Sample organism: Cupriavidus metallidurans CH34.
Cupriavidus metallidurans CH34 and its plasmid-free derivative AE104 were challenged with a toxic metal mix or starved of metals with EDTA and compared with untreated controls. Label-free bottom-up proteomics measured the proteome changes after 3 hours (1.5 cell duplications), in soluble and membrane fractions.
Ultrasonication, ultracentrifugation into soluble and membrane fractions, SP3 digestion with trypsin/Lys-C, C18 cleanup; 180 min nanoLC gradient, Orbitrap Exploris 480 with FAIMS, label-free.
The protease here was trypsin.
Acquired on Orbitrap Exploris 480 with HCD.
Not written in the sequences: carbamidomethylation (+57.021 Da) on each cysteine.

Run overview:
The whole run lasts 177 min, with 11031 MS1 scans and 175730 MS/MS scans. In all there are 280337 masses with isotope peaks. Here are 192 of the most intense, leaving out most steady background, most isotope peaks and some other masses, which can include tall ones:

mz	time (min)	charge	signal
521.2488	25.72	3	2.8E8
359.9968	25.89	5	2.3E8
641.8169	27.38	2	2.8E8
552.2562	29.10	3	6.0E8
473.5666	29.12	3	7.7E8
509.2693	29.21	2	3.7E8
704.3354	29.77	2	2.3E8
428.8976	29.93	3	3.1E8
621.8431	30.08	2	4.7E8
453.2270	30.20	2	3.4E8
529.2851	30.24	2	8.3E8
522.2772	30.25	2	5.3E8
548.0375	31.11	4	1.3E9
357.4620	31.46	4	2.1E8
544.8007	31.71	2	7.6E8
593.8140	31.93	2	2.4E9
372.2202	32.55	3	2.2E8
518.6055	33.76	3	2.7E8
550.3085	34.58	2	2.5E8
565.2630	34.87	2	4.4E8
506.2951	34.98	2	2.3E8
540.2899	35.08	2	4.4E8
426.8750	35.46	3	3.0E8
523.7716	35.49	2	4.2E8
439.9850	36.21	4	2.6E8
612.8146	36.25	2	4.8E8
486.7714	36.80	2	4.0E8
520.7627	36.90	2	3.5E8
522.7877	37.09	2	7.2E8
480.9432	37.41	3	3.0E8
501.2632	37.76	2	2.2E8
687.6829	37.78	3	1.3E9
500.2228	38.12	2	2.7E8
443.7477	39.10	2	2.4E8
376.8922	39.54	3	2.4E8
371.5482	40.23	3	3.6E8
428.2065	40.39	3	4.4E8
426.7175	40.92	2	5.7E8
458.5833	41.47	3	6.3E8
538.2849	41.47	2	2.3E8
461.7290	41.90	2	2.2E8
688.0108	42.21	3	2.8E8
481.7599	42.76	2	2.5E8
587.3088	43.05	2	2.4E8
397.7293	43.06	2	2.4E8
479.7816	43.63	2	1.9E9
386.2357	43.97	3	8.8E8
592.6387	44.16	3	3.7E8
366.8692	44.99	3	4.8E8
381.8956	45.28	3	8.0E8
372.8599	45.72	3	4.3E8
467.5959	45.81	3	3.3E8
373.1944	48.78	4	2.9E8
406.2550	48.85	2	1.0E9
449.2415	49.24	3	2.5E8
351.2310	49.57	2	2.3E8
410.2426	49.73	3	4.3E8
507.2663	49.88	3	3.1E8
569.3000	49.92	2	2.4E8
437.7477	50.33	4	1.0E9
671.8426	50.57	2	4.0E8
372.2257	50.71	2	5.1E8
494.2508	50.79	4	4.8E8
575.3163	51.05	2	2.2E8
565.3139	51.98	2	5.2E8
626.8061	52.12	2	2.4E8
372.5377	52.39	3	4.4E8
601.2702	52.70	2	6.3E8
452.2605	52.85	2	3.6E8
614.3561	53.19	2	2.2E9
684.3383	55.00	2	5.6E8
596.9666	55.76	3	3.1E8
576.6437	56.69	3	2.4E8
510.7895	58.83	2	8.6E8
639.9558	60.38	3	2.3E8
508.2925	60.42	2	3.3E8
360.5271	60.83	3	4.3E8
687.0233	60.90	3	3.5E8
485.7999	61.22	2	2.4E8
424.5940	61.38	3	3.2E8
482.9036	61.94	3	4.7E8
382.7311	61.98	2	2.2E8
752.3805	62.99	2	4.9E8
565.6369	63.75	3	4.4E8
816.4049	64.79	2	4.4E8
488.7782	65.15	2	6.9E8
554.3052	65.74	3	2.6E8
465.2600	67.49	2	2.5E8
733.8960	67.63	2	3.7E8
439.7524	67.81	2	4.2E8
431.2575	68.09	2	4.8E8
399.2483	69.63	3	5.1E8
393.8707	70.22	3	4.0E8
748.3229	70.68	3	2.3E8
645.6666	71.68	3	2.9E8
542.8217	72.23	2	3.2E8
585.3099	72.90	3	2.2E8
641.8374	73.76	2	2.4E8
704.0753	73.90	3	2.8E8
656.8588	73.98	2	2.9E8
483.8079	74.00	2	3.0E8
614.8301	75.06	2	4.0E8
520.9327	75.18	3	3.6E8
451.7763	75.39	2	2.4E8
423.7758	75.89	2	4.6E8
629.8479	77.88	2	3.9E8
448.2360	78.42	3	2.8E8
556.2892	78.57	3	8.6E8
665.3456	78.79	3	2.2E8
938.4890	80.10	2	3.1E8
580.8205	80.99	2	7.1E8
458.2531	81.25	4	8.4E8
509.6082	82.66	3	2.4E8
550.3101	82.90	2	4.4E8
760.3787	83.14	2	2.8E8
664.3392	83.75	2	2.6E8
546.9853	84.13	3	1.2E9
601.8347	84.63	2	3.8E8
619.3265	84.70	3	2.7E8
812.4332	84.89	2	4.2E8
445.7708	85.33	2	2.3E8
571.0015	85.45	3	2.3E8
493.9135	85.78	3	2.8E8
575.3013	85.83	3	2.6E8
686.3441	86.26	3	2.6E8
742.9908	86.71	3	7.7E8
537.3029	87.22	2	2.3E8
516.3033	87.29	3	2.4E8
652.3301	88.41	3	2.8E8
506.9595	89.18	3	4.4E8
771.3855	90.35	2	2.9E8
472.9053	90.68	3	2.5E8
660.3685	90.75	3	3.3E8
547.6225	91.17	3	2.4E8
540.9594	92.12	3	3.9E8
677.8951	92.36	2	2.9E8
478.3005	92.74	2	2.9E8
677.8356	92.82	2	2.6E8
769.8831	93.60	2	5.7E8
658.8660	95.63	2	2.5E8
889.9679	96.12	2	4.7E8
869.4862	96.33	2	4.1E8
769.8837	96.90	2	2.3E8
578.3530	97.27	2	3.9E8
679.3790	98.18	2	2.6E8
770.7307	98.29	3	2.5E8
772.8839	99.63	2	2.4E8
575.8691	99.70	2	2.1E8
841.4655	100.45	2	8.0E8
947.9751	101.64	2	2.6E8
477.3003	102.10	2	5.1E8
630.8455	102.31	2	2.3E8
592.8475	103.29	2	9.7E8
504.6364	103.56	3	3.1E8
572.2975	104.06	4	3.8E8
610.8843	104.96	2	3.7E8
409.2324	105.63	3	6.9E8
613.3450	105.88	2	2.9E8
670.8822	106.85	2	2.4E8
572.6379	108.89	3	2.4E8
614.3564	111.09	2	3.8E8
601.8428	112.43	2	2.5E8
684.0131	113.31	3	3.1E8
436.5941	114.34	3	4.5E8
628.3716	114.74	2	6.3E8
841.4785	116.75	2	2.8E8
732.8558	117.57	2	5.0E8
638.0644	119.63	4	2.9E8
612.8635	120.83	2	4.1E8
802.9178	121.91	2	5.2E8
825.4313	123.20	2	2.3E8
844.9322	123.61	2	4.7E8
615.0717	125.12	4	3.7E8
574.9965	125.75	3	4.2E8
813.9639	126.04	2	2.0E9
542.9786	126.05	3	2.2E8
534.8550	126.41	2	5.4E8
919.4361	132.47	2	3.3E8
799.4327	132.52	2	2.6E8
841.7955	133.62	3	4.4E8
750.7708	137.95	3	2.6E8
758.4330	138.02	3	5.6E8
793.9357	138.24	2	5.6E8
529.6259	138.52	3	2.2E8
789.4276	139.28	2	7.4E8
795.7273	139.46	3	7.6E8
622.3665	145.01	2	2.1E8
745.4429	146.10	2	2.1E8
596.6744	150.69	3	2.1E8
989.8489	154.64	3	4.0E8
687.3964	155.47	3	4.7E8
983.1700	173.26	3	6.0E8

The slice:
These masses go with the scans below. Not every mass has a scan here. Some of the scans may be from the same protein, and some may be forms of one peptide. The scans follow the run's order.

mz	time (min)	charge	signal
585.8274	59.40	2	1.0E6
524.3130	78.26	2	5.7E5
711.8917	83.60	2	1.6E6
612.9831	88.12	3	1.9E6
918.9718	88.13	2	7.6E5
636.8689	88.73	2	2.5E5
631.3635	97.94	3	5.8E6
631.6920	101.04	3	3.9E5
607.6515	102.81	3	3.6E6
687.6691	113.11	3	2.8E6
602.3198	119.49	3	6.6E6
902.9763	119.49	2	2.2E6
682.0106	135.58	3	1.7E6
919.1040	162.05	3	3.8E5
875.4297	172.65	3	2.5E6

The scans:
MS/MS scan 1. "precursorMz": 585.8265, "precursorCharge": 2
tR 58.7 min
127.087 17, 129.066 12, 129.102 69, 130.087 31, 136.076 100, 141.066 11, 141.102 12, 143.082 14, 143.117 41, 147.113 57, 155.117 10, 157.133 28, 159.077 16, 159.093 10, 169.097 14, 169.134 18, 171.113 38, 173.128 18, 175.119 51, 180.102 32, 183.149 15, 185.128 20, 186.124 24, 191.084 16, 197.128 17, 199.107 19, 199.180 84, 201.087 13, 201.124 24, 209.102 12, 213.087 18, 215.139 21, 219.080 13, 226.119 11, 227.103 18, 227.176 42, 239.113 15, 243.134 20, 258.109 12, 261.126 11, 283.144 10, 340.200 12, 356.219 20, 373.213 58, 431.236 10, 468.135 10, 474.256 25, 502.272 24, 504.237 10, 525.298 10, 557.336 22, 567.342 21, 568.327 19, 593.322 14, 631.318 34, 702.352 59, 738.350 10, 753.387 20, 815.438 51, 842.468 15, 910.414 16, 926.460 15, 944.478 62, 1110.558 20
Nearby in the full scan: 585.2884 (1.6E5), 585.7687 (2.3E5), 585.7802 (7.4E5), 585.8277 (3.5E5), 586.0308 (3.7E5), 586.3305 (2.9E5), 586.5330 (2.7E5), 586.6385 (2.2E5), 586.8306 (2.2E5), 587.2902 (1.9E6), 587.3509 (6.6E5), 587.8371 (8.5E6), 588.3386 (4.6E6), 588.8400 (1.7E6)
Matched peaks: 175.12 (y1), 431.24 (y4), 502.27 (y5), 631.32 (y6), 702.35 (y7), 815.44 (y8), 944.48 (y9), 227.18 (b2), 356.22 (b3), 199.18 (a2)
Best hit: LLELAEAQGAR
Conf.: secure
Could also be: -
Protein: Glutathione synthetase (gshB, Q1LRU7)

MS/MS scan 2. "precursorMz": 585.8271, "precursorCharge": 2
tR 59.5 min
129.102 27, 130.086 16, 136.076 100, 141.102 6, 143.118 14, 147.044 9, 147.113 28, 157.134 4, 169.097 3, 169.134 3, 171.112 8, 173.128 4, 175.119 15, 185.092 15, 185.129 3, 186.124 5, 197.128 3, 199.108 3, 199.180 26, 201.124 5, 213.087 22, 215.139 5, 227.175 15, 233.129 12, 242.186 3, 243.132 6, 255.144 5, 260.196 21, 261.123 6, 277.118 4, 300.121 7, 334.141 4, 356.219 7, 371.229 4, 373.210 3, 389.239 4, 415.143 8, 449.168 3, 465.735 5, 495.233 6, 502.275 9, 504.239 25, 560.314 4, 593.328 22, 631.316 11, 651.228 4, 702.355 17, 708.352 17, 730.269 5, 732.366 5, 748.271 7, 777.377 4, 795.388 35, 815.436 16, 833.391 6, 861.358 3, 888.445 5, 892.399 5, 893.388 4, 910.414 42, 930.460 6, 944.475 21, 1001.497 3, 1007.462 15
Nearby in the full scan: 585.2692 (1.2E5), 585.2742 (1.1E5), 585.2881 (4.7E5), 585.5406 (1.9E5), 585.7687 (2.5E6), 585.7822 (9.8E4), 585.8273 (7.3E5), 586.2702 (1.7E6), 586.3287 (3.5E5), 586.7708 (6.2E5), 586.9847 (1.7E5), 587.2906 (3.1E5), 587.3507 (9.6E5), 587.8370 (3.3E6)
The same precursor as scan 1. The peaks in common include scan 1's b2, b3, y1, y5, y6, y7, y8 and y9.
Matched peaks: 175.12 (y1), 502.28 (y5), 631.32 (y6), 702.36 (y7), 815.44 (y8), 944.48 (y9), 227.18 (b2), 356.22 (b3), 199.18 (a2)
Best hit: LLELAEAQGAR
Conf.: secure
Could also be: -
Protein: Glutathione synthetase (gshB, Q1LRU7)

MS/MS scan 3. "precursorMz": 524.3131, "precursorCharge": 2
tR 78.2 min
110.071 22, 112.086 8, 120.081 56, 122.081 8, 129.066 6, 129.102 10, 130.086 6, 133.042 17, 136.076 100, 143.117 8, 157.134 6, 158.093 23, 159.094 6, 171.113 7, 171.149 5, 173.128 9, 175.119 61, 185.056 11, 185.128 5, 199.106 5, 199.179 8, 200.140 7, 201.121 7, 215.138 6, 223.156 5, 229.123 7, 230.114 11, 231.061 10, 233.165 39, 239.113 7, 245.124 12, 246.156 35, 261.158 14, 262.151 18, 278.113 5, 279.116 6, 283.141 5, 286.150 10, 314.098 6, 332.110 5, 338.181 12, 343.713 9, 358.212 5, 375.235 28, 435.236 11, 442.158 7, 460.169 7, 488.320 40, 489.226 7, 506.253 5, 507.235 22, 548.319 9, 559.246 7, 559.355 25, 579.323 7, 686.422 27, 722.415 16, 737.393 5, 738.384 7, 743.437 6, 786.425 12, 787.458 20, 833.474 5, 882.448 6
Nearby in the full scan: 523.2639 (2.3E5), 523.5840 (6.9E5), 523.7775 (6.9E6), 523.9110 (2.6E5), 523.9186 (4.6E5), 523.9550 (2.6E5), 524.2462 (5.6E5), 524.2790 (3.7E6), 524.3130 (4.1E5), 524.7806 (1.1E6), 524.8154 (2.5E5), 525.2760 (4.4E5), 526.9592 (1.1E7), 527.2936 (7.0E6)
Matched peaks: 175.12 (y1), 375.24 (y3), 488.32 (y4), 686.42 (y6), 343.71 (y6^2), 787.46 (y7), 261.16 (b2), 158.09 (y1-NH3), 358.21 (y3-NH3), 233.17 (a2), 112.09 (imm R-NH3), 120.08 (imm F), 159.09 (y1-NH3 13C)
Best hit: FITPTLVTR
Conf.: secure
Could also be: -
Protein: Glutathione synthetase (gshB, Q1LRU7)

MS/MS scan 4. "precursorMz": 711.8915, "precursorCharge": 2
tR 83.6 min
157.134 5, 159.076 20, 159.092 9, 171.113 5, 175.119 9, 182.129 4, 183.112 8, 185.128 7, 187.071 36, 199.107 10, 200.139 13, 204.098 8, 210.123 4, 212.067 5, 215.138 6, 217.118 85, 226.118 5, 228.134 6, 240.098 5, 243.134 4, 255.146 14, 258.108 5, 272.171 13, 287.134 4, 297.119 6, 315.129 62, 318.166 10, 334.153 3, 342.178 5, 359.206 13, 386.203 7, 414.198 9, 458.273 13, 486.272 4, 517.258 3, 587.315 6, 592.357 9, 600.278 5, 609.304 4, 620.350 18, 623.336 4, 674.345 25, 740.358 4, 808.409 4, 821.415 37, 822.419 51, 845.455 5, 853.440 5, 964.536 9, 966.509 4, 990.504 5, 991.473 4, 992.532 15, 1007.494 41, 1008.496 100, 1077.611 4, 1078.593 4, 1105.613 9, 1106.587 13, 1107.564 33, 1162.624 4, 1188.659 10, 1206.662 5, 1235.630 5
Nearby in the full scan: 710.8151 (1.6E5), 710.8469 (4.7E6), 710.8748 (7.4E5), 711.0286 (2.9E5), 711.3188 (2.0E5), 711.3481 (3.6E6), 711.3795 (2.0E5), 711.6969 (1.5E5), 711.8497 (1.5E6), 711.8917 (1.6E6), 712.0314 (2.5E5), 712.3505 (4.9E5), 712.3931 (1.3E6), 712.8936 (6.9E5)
Matched peaks: 217.12 (y2), 318.17 (y3), 185.13 (b2), 620.35 (b6), 359.21 (b7^2), 845.46 (b8), 992.53 (b9), 1105.61 (b10), 1206.66 (b11), 199.11 (y2-H2O), 1107.56 (y10-H2O), 1188.66 (b11-H2O), 157.13 (a2), 592.36 (a6), 964.54 (a9), 486.27 (int(PQFI)), 587.32 (int(PQFIT))
Best hit: LAIGQHPQFITPT
Conf.: secure
Could also be: -
Protein: Glutathione synthetase (gshB, Q1LRU7)

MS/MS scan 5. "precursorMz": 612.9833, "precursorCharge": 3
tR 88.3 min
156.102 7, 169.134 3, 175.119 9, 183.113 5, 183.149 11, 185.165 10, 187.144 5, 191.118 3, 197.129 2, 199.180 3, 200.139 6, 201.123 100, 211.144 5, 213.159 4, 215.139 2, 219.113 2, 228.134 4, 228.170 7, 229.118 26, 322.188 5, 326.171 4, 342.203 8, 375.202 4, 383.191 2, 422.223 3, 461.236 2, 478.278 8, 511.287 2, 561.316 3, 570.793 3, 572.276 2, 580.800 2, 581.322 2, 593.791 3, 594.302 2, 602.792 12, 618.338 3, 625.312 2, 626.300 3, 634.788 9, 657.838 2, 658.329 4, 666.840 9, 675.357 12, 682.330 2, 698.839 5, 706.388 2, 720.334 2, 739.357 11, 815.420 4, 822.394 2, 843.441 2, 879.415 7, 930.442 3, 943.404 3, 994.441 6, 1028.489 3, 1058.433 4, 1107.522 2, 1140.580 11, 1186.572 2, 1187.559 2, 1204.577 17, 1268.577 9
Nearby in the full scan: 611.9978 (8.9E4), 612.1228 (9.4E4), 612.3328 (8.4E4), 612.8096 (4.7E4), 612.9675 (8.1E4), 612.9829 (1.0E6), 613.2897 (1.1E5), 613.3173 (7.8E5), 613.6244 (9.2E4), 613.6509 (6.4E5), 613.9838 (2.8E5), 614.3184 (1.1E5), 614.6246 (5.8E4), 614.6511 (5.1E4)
Matched peaks: 175.12 (y1), 322.19 (y2), 478.28 (y4), 625.31 (y5), 682.33 (y6), 739.36 (y7), 943.40 (y9), 1058.43 (y10), 1268.58 (y12), 634.79 (y12^2), 698.84 (y13^2), 229.12 (b2), 342.20 (b3), 561.32 (y5-CH4SO), 618.34 (y6-CH4SO), 675.36 (y7-CH4SO), 822.39 (y8-CH4SO), 879.42 (y9-CH4SO), 994.44 (y10-CH4SO), 1107.52 (y11-CH4SO), 1204.58 (y12-CH4SO), 602.79 (y12-CH4SO^2), 666.84 (y13-CH4SO^2), 201.12 (a2), 183.15 (int(PL-CO)), 185.17 (int(IV-CO)), 211.14 (int(PL)), 213.16 (int(IV)), 228.17 (int(VK)), 326.17 (int(PLD)), 383.19 (int(PLDG))
Best hit: DIIVKPLDGM(ox)GGM(ox)GVFR
Conf.: secure
Could also be: -
Protein: Glutathione synthetase (gshB, Q1LRU7)

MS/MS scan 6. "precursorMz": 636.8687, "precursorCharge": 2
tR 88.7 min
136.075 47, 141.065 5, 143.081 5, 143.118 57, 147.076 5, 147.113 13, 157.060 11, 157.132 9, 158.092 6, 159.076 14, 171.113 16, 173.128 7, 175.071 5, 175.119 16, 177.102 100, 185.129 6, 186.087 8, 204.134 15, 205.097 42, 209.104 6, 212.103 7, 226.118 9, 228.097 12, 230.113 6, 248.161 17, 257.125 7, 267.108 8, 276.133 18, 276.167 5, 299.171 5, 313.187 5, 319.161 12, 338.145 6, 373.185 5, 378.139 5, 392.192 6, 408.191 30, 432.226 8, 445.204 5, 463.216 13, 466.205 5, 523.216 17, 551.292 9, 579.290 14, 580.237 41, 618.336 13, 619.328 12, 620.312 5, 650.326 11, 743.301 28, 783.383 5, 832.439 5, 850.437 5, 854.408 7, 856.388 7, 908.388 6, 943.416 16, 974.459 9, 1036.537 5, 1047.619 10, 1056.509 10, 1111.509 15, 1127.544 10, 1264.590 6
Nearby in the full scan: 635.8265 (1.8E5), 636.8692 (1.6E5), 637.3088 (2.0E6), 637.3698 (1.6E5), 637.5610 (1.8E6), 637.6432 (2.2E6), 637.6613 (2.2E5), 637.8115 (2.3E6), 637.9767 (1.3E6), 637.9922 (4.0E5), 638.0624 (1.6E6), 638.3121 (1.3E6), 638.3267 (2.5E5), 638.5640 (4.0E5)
Matched peaks: 175.12 (y1), 276.17 (y2), 1047.62 (y9), 226.12 (b2), 373.19 (b3), 158.09 (y1-NH3)
Best hit: PQFITPTLVTR
Conf.: outside chance
Could also be: -
Protein: Glutathione synthetase (gshB, Q1LRU7), if the peptide is right

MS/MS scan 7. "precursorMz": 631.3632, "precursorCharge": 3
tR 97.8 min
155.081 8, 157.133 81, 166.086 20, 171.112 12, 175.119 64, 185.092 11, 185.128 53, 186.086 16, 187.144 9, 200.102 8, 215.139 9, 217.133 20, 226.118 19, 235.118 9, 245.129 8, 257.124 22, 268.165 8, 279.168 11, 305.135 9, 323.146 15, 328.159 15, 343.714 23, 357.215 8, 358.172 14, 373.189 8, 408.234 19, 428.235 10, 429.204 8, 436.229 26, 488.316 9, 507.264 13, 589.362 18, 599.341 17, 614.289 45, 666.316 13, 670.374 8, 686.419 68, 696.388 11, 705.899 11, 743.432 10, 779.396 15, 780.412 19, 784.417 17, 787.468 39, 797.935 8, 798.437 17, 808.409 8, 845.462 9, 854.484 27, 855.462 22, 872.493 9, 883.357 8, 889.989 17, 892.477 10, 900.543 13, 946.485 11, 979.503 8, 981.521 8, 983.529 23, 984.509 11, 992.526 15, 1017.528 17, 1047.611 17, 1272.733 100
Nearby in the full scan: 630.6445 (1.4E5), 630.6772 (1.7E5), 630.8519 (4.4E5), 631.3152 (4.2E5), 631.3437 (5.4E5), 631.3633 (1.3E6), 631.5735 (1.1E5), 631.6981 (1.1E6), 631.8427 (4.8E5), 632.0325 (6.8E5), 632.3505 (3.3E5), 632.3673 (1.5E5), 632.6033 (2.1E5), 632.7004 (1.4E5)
Relative to scan 4, this peptide measures about 469.30 Da heavier. Recurring here: that scan's b2, b8 and b9. Shifted by that mass: scan 4's y2 to 686.42 (y6 here), y3 to 787.47 (y7 here).
Matched peaks: 175.12 (y1), 488.32 (y4), 589.36 (y5), 686.42 (y6), 343.71 (y6^2), 787.47 (y7), 900.54 (y8), 1047.61 (y9), 1272.73 (y11), 797.94 (y14^2), 854.48 (y15^2), 889.99 (y16^2), 185.13 (b2), 845.46 (b8), 992.53 (b9), 696.39 (y12-H2O^2), 157.13 (a2), 171.11 (int(IG)), 186.09 (int(GQ)), 187.14 (int(IT-CO)), 215.14 (int(IT)), 226.12 (int(PQ)), 235.12 (int(HP)), 323.15 (int(GQH)), 373.19 (int(PQF)), 436.23 (int(IGQH))
Best hit: LAIGQHPQFITPTLVTR
Conf.: secure
Could also be: -
Protein: Glutathione synthetase (gshB, Q1LRU7)

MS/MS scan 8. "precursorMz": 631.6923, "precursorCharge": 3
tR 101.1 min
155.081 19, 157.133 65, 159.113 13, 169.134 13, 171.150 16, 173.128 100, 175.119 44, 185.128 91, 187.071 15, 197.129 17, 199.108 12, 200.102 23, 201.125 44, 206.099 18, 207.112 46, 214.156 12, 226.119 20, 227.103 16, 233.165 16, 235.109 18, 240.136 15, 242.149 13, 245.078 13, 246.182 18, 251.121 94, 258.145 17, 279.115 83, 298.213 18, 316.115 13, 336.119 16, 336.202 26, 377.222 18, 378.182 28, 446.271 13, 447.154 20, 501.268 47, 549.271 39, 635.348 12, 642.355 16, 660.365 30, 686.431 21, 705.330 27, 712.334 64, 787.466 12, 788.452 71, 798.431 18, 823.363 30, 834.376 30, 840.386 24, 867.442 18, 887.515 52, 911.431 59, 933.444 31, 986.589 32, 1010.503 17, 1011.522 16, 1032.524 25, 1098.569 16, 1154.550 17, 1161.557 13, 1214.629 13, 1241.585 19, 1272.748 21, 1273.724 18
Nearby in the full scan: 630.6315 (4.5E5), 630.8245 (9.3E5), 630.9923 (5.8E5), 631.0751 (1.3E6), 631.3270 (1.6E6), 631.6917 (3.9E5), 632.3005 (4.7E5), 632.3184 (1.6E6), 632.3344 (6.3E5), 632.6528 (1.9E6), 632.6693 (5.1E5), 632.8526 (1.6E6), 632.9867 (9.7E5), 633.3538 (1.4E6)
Matched peaks: 175.12 (y1), 787.47 (y7), 1273.72 (y11), 798.43 (y14^2), 185.13 (b2), 298.21 (b3), 157.13 (a2)
Best hit: LAIGQHPQ(deam)FITPTLVTR
Conf.: uncertain
Could also be: LAIGQ(deam)HPQFITPTLVTR, outside chance
Protein: Glutathione synthetase (gshB, Q1LRU7), if the peptide is right

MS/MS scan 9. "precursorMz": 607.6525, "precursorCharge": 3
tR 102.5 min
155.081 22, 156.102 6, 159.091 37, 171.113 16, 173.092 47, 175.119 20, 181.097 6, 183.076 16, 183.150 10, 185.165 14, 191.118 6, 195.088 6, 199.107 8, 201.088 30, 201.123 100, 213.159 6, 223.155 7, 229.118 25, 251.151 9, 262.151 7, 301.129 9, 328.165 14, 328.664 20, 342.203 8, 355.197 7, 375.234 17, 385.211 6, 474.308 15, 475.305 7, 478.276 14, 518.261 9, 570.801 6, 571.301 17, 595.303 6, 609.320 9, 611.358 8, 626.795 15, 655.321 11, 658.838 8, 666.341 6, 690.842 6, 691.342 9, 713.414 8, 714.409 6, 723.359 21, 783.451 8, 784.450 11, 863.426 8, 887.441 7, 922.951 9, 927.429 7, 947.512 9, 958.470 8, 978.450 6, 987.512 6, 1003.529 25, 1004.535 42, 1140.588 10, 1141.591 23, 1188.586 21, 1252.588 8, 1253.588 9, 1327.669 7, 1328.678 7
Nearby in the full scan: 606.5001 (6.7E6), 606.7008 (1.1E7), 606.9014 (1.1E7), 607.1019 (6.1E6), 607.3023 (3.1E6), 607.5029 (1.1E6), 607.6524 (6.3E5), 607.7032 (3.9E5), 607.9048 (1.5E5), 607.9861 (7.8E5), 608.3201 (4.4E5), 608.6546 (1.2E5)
Relative to scan 5, the neutral mass is about 15.99 Da lighter. Recurring here: scan 5's b2, b3, y1 and y4. Moved by the same mass: that scan's y5 to 609.32, y6 to 666.34, y7 to 723.36, y9 to 927.43, y12 to 1252.59.
Matched peaks: 175.12 (y1), 478.28 (y4), 609.32 (y5), 666.34 (y6), 723.36 (y7), 927.43 (y9), 1252.59 (y12), 626.80 (y12^2), 690.84 (y13^2), 229.12 (b2), 342.20 (b3), 863.43 (y9-CH4SO), 978.45 (y10-CH4SO), 1188.59 (y12-CH4SO), 201.12 (a2), 691.34 (y13^2 13C), 1253.59 (y12 13C)
Best hit: DIIVKPLDGM(ox)GGMGVFR
Conf.: secure
Could also be: -
Protein: Glutathione synthetase (gshB, Q1LRU7)
Likely also present: EAFPTGVYHLAAGGETTWHGYATHVLSR (5+), giving 201.09 (b2), 262.15 (y2), 375.23 (y3), 783.45 (y7), 1003.53 (y9), 1140.59 (y10)

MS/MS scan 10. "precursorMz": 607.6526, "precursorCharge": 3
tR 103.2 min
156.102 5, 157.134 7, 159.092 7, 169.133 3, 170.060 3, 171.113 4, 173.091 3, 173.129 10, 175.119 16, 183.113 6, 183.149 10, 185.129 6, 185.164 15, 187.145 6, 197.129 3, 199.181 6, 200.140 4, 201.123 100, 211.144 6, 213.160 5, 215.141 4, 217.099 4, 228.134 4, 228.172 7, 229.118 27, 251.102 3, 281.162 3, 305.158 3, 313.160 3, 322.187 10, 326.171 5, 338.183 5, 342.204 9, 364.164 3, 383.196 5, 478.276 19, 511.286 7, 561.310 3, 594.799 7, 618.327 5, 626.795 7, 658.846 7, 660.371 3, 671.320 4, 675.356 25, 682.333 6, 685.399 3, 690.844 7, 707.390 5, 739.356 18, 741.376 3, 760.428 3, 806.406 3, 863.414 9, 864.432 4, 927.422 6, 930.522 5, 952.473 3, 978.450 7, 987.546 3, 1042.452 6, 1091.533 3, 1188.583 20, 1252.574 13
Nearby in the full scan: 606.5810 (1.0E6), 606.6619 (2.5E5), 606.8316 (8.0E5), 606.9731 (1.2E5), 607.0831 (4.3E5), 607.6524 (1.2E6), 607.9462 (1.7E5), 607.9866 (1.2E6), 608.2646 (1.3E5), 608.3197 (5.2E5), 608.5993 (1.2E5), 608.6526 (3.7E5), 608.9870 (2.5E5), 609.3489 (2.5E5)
The same precursor as scan 9. A modification may sit on another residue here, which would move the fragments between the two sites. The peaks in common include scan 9's b2, b3, y1, y4, y9, y12, y12^2 and y13^2.
Matched peaks: 175.12 (y1), 322.19 (y2), 478.28 (y4), 313.16 (y5^2), 682.33 (y6), 739.36 (y7), 927.42 (y9), 1042.45 (y10), 1252.57 (y12), 626.80 (y12^2), 690.84 (y13^2), 229.12 (b2), 342.20 (b3), 305.16 (y2-NH3), 281.16 (y5-CH4SO^2), 675.36 (y7-CH4SO), 863.41 (y9-CH4SO), 978.45 (y10-CH4SO), 1091.53 (y11-CH4SO), 1188.58 (y12-CH4SO), 594.80 (y12-CH4SO^2), 658.85 (y13-CH4SO^2), 561.31 (b11-H2O^2), 741.38 (b15-H2O^2), 201.12 (a2), 183.15 (int(PL-CO)), 185.16 (int(IV-CO)), 211.14 (int(PL)), 213.16 (int(IV)), 228.17 (int(VK)), 326.17 (int(PLD)), 383.20 (int(PLDG))
Best hit: DIIVKPLDGMGGM(ox)GVFR
Conf.: secure
Could also be: -
Protein: Glutathione synthetase (gshB, Q1LRU7)

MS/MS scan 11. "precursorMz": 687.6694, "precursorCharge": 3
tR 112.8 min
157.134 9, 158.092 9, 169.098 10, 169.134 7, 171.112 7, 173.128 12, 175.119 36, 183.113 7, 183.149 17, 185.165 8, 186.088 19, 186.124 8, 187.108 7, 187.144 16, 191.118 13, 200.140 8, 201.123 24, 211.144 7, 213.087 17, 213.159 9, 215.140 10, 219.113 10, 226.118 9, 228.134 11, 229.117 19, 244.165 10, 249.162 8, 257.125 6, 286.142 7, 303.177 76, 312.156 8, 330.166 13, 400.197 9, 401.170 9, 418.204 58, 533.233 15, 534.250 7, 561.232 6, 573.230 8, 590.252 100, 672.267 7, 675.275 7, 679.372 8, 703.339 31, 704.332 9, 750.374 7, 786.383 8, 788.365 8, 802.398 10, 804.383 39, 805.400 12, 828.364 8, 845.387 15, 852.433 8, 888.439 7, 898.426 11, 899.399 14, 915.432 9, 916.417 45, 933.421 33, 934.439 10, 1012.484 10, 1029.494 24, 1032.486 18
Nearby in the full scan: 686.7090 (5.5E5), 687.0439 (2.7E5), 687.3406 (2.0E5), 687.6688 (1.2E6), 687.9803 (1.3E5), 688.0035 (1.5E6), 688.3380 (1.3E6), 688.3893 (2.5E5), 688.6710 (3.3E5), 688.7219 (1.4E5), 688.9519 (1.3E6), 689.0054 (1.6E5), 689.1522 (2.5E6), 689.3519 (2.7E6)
Matched peaks: 175.12 (y1), 303.18 (y3), 418.20 (y4), 533.23 (y5), 590.25 (y6), 703.34 (y7), 804.38 (y8), 933.42 (y9), 1032.49 (y10), 228.13 (b3), 561.23 (b6), 675.28 (b7), 788.37 (b8), 845.39 (b9), 916.42 (b10), 1029.49 (b11), 158.09 (y1-NH3), 573.23 (y6-NH3), 828.36 (b9-NH3), 899.40 (b10-NH3), 1012.48 (b11-NH3), 200.14 (a3), 171.11 (int(LG)), 185.17 (int(IV-CO)), 187.14 (int(TL-CO)), 201.12 (int(VE-CO)), 213.16 (int(IV)), 215.14 (int(TL)), 229.12 (int(VE)), 286.14 (int(LGD)), 312.16 (int(VET-H2O)), 330.17 (int(VET))
Best hit: VGADAM(ox)NLGAIVETLGDN(deam)GAR
Conf.: secure
Could also be: -
Protein: Glutathione synthetase (gshB, Q1LRU7)

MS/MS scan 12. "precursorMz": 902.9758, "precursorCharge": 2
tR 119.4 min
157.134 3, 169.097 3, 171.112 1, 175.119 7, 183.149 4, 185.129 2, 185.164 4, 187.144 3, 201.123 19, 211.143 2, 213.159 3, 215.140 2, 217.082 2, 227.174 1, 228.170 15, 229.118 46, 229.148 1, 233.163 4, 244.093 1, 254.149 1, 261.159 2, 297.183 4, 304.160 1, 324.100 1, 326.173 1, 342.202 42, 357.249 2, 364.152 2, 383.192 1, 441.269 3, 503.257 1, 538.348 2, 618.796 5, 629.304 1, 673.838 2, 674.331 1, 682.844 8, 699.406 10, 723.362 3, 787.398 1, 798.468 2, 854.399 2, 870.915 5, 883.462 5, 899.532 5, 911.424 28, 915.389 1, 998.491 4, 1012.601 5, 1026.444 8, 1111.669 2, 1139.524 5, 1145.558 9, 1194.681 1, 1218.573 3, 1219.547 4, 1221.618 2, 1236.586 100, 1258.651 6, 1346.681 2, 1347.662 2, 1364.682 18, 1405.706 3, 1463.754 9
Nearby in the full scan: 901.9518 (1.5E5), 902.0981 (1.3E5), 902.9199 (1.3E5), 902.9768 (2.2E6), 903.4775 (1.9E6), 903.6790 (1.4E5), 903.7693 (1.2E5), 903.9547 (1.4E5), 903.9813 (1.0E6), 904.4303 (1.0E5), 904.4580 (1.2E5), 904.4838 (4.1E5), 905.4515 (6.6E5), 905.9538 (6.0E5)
Relative to scan 9, this peptide measures about 16.00 Da lighter. Shared peaks include that scan's b2, b3, y1 and y7. Moved by the same mass, divided by the ion's charge: that scan's y9 to 911.42, y12 to 1236.59, y12^2 to 618.80, y13^2 to 682.84.
Matched peaks: 175.12 (y1), 723.36 (y7), 854.40 (y8), 911.42 (y9), 1026.44 (y10), 1139.52 (y11), 1236.59 (y12), 618.80 (y12^2), 1364.68 (y13), 682.84 (y13^2), 1463.75 (y14), 229.12 (b2), 342.20 (b3), 441.27 (b4), 1218.57 (y12-H2O), 1219.55 (y12-NH3), 1346.68 (y13-H2O), 1347.66 (y13-NH3), 673.84 (y13-H2O^2), 674.33 (y13-NH3^2), 201.12 (a2), 183.15 (int(PL-CO)), 185.16 (int(IV-CO)), 211.14 (int(PL)), 213.16 (int(IV)), 227.17 (int(II)), 228.17 (int(VK)), 326.17 (int(PLD)), 383.19 (int(PLDG))
Best hit: DIIVKPLDGMGGMGVFR
Conf.: secure
Could also be: -
Protein: Glutathione synthetase (gshB, Q1LRU7)

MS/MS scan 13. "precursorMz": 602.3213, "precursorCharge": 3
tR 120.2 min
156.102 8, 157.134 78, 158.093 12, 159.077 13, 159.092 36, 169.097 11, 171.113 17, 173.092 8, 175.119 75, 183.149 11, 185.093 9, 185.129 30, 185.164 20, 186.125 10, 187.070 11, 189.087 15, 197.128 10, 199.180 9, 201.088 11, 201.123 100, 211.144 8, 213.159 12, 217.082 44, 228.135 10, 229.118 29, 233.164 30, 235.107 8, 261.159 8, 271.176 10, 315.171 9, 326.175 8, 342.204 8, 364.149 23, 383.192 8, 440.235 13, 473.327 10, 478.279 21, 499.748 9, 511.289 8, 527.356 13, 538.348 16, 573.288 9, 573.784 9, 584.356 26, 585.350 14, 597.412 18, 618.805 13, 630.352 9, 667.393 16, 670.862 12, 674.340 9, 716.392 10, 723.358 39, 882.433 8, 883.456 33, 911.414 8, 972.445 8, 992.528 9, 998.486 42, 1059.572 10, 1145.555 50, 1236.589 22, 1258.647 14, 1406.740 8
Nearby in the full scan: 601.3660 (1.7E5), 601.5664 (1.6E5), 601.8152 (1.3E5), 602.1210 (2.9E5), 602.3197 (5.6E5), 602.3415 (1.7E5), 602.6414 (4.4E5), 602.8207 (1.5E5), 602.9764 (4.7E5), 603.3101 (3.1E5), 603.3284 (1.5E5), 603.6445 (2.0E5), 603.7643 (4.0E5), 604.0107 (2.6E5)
Same neutral mass as scan 12, at another charge. The peaks in common include that scan's b2, b3, y1, y7, y9, y12 and y12^2.
Matched peaks: 175.12 (y1), 478.28 (y4), 723.36 (y7), 911.41 (y9), 1236.59 (y12), 618.81 (y12^2), 229.12 (b2), 342.20 (b3), 158.09 (y1-NH3), 674.34 (y13-NH3^2), 201.12 (a2), 383.19 (int(PLDG))
Best hit: DIIVKPLDGMGGMGVFR
Conf.: probable
Could also be: -
Protein: Glutathione synthetase (gshB, Q1LRU7)
Likely also present: ALSEFLFDSEEHLIR (3+), giving 185.13 (b2), 538.35 (y4), 667.39 (y5), 998.49 (y8), 1145.56 (y9), 1258.65 (y10)

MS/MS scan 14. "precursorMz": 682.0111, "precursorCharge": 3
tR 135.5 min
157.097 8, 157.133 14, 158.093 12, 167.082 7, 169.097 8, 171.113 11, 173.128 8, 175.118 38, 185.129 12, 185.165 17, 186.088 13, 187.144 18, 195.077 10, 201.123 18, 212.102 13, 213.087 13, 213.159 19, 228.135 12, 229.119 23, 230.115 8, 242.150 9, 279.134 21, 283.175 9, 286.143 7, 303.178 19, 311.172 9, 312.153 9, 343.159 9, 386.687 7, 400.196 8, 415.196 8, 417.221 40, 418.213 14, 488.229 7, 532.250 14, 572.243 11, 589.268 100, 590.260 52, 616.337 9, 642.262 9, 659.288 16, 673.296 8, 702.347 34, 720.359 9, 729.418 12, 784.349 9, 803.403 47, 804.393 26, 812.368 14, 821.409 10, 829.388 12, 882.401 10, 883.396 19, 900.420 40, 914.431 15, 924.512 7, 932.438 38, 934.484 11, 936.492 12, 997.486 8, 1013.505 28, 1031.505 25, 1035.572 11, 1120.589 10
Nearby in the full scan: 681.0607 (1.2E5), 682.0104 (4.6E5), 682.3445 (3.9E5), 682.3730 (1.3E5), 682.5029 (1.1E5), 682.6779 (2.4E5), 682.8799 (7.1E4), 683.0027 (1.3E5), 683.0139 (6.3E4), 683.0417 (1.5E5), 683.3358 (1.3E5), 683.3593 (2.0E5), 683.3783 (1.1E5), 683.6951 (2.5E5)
Compared with scan 11, the neutral mass is about 16.97 Da lighter. Shared peaks include that scan's b3, y1 and y3.
Matched peaks: 175.12 (y1), 303.18 (y3), 417.22 (y4), 532.25 (y5), 589.27 (y6), 702.35 (y7), 803.40 (y8), 932.44 (y9), 1031.51 (y10), 157.10 (b2), 228.14 (b3), 343.16 (b4), 659.29 (b7), 829.39 (b9), 900.42 (b10), 1013.51 (b11), 158.09 (y1-NH3), 400.20 (y4-NH3), 572.24 (y6-NH3), 914.43 (y9-H2O), 642.26 (b7-NH3), 812.37 (b9-NH3), 882.40 (b10-H2O), 883.40 (b10-NH3), 157.13 (int(AI-CO)), 171.11 (int(LG)), 185.13 (int(AI)), 185.17 (int(IV-CO)), 201.12 (int(VE-CO)), 213.16 (int(IV)), 229.12 (int(VE)), 242.15 (int(LGA))
Best hit: VGADAMNLGAIVETLGDNGAR
Conf.: secure
Could also be: -
Protein: Glutathione synthetase (gshB, Q1LRU7)

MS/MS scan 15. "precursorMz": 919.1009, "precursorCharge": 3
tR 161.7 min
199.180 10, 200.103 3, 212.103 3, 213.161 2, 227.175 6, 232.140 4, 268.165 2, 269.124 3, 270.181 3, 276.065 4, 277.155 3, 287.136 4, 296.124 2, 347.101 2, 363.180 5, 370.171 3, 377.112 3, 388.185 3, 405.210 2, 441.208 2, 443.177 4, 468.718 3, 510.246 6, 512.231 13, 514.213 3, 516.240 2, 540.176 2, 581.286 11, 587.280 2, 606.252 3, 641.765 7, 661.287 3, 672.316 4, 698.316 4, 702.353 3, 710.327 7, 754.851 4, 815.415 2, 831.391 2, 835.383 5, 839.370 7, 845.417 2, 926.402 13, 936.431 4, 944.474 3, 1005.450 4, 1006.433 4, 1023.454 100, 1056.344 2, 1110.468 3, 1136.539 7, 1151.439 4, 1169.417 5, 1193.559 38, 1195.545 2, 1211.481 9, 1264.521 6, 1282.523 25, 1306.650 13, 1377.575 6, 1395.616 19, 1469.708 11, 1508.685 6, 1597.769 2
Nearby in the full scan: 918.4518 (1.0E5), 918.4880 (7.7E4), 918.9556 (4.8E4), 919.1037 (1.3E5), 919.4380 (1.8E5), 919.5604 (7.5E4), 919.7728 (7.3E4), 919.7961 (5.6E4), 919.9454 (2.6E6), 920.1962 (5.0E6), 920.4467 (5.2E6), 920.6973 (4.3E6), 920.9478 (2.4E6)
Matched peaks: 702.35 (y7), 944.47 (y9), 1211.48 (b10)
Best hit: DPPFDM(ox)EYVTSTWLLELAEAQGAR
Conf.: uncertain
Could also be: -
Protein: Glutathione synthetase (gshB, Q1LRU7), if the peptide is right
Likely also present: LIGDSGEYTCDALIIATGASAQYLGLPSEEAFMGR (4+), giving 227.18 (b2), 232.14 (y2), 363.18 (y3), 510.25 (y4), 581.29 (y5), 672.32 (b7), 710.33 (y6), 835.38 (b8), 839.37 (y7), 926.40 (y8), 936.43 (b9), 1023.45 (y9), 1136.54 (y10), 1193.56 (y11), 1282.52 (b12), 1306.65 (y12), 1395.62 (b13), 1469.71 (y13), 1508.69 (b14), 1597.77 (y14)

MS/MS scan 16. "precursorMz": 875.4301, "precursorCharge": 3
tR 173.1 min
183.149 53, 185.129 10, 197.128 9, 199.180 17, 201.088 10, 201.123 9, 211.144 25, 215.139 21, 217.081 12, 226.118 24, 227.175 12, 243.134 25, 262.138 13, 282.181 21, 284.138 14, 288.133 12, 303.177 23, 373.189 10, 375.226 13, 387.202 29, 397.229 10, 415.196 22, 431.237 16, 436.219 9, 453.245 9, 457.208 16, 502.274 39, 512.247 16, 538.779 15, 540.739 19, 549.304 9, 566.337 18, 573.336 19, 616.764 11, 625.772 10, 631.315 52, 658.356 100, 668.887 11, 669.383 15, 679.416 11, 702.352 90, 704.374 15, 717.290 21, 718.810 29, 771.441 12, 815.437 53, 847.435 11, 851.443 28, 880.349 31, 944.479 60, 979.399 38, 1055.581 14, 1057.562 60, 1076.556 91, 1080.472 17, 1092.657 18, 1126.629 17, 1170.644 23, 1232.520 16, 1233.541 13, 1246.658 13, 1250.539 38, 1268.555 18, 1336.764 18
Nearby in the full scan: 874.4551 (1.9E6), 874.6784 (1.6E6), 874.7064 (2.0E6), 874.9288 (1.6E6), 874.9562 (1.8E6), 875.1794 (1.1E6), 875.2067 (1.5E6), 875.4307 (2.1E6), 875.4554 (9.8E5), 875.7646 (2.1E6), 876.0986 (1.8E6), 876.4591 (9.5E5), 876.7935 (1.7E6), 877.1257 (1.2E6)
Relative to scan 2, this peptide measures about 1453.63 Da heavier. The peaks in common include scan 2's y5, y6, y7, y8 and y9.
Matched peaks: 303.18 (y3), 431.24 (y4), 502.27 (y5), 631.32 (y6), 702.35 (y7), 815.44 (y8), 944.48 (y9), 1057.56 (y10), 1170.64 (y11), 457.21 (b4), 717.29 (b6), 880.35 (b7), 1080.47 (b9), 1268.56 (b11), 1250.54 (b11-H2O)
Best hit: PPFDMEYVTSTWLLELAEAQGAR
Conf.: secure
Could also be: -
Protein: Glutathione synthetase (gshB, Q1LRU7)

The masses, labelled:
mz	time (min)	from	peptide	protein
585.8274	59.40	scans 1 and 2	LLELAEAQGAR	gshB
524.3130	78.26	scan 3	FITPTLVTR	gshB
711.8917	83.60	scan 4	LAIGQHPQFITPT	gshB
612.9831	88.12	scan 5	DIIVKPLDGM(ox)GGM(ox)GVFR	gshB
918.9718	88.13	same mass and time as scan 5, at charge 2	DIIVKPLDGM(ox)GGM(ox)GVFR	gshB
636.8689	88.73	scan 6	PQFITPTLVTR (only a guess)	gshB, if the peptide is right
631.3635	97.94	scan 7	LAIGQHPQFITPTLVTR	gshB
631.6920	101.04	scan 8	LAIGQHPQ(deam)FITPTLVTR (only a guess)	gshB, if the peptide is right
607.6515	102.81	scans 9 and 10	DIIVKPLDGMGGM(ox)GVFR	gshB
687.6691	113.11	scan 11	VGADAM(ox)NLGAIVETLGDN(deam)GAR	gshB
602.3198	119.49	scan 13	DIIVKPLDGMGGMGVFR	gshB
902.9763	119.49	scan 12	DIIVKPLDGMGGMGVFR	gshB
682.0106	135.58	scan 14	VGADAMNLGAIVETLGDNGAR	gshB
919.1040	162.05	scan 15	DPPFDM(ox)EYVTSTWLLELAEAQGAR (uncertain)	gshB, if the peptide is right
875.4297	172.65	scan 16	PPFDMEYVTSTWLLELAEAQGAR	gshB

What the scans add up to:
- Scans 1, 2, 3, 4, 5, 7, 9, 10, 11, 12, 13, 14 and 16: 7 peptides of Glutathione synthetase (gshB, Q1LRU7). These scans cover residues 88-110, 125-141 and 155-192 of its 317 residues. Scans 6, 8 and 15 may belong here too.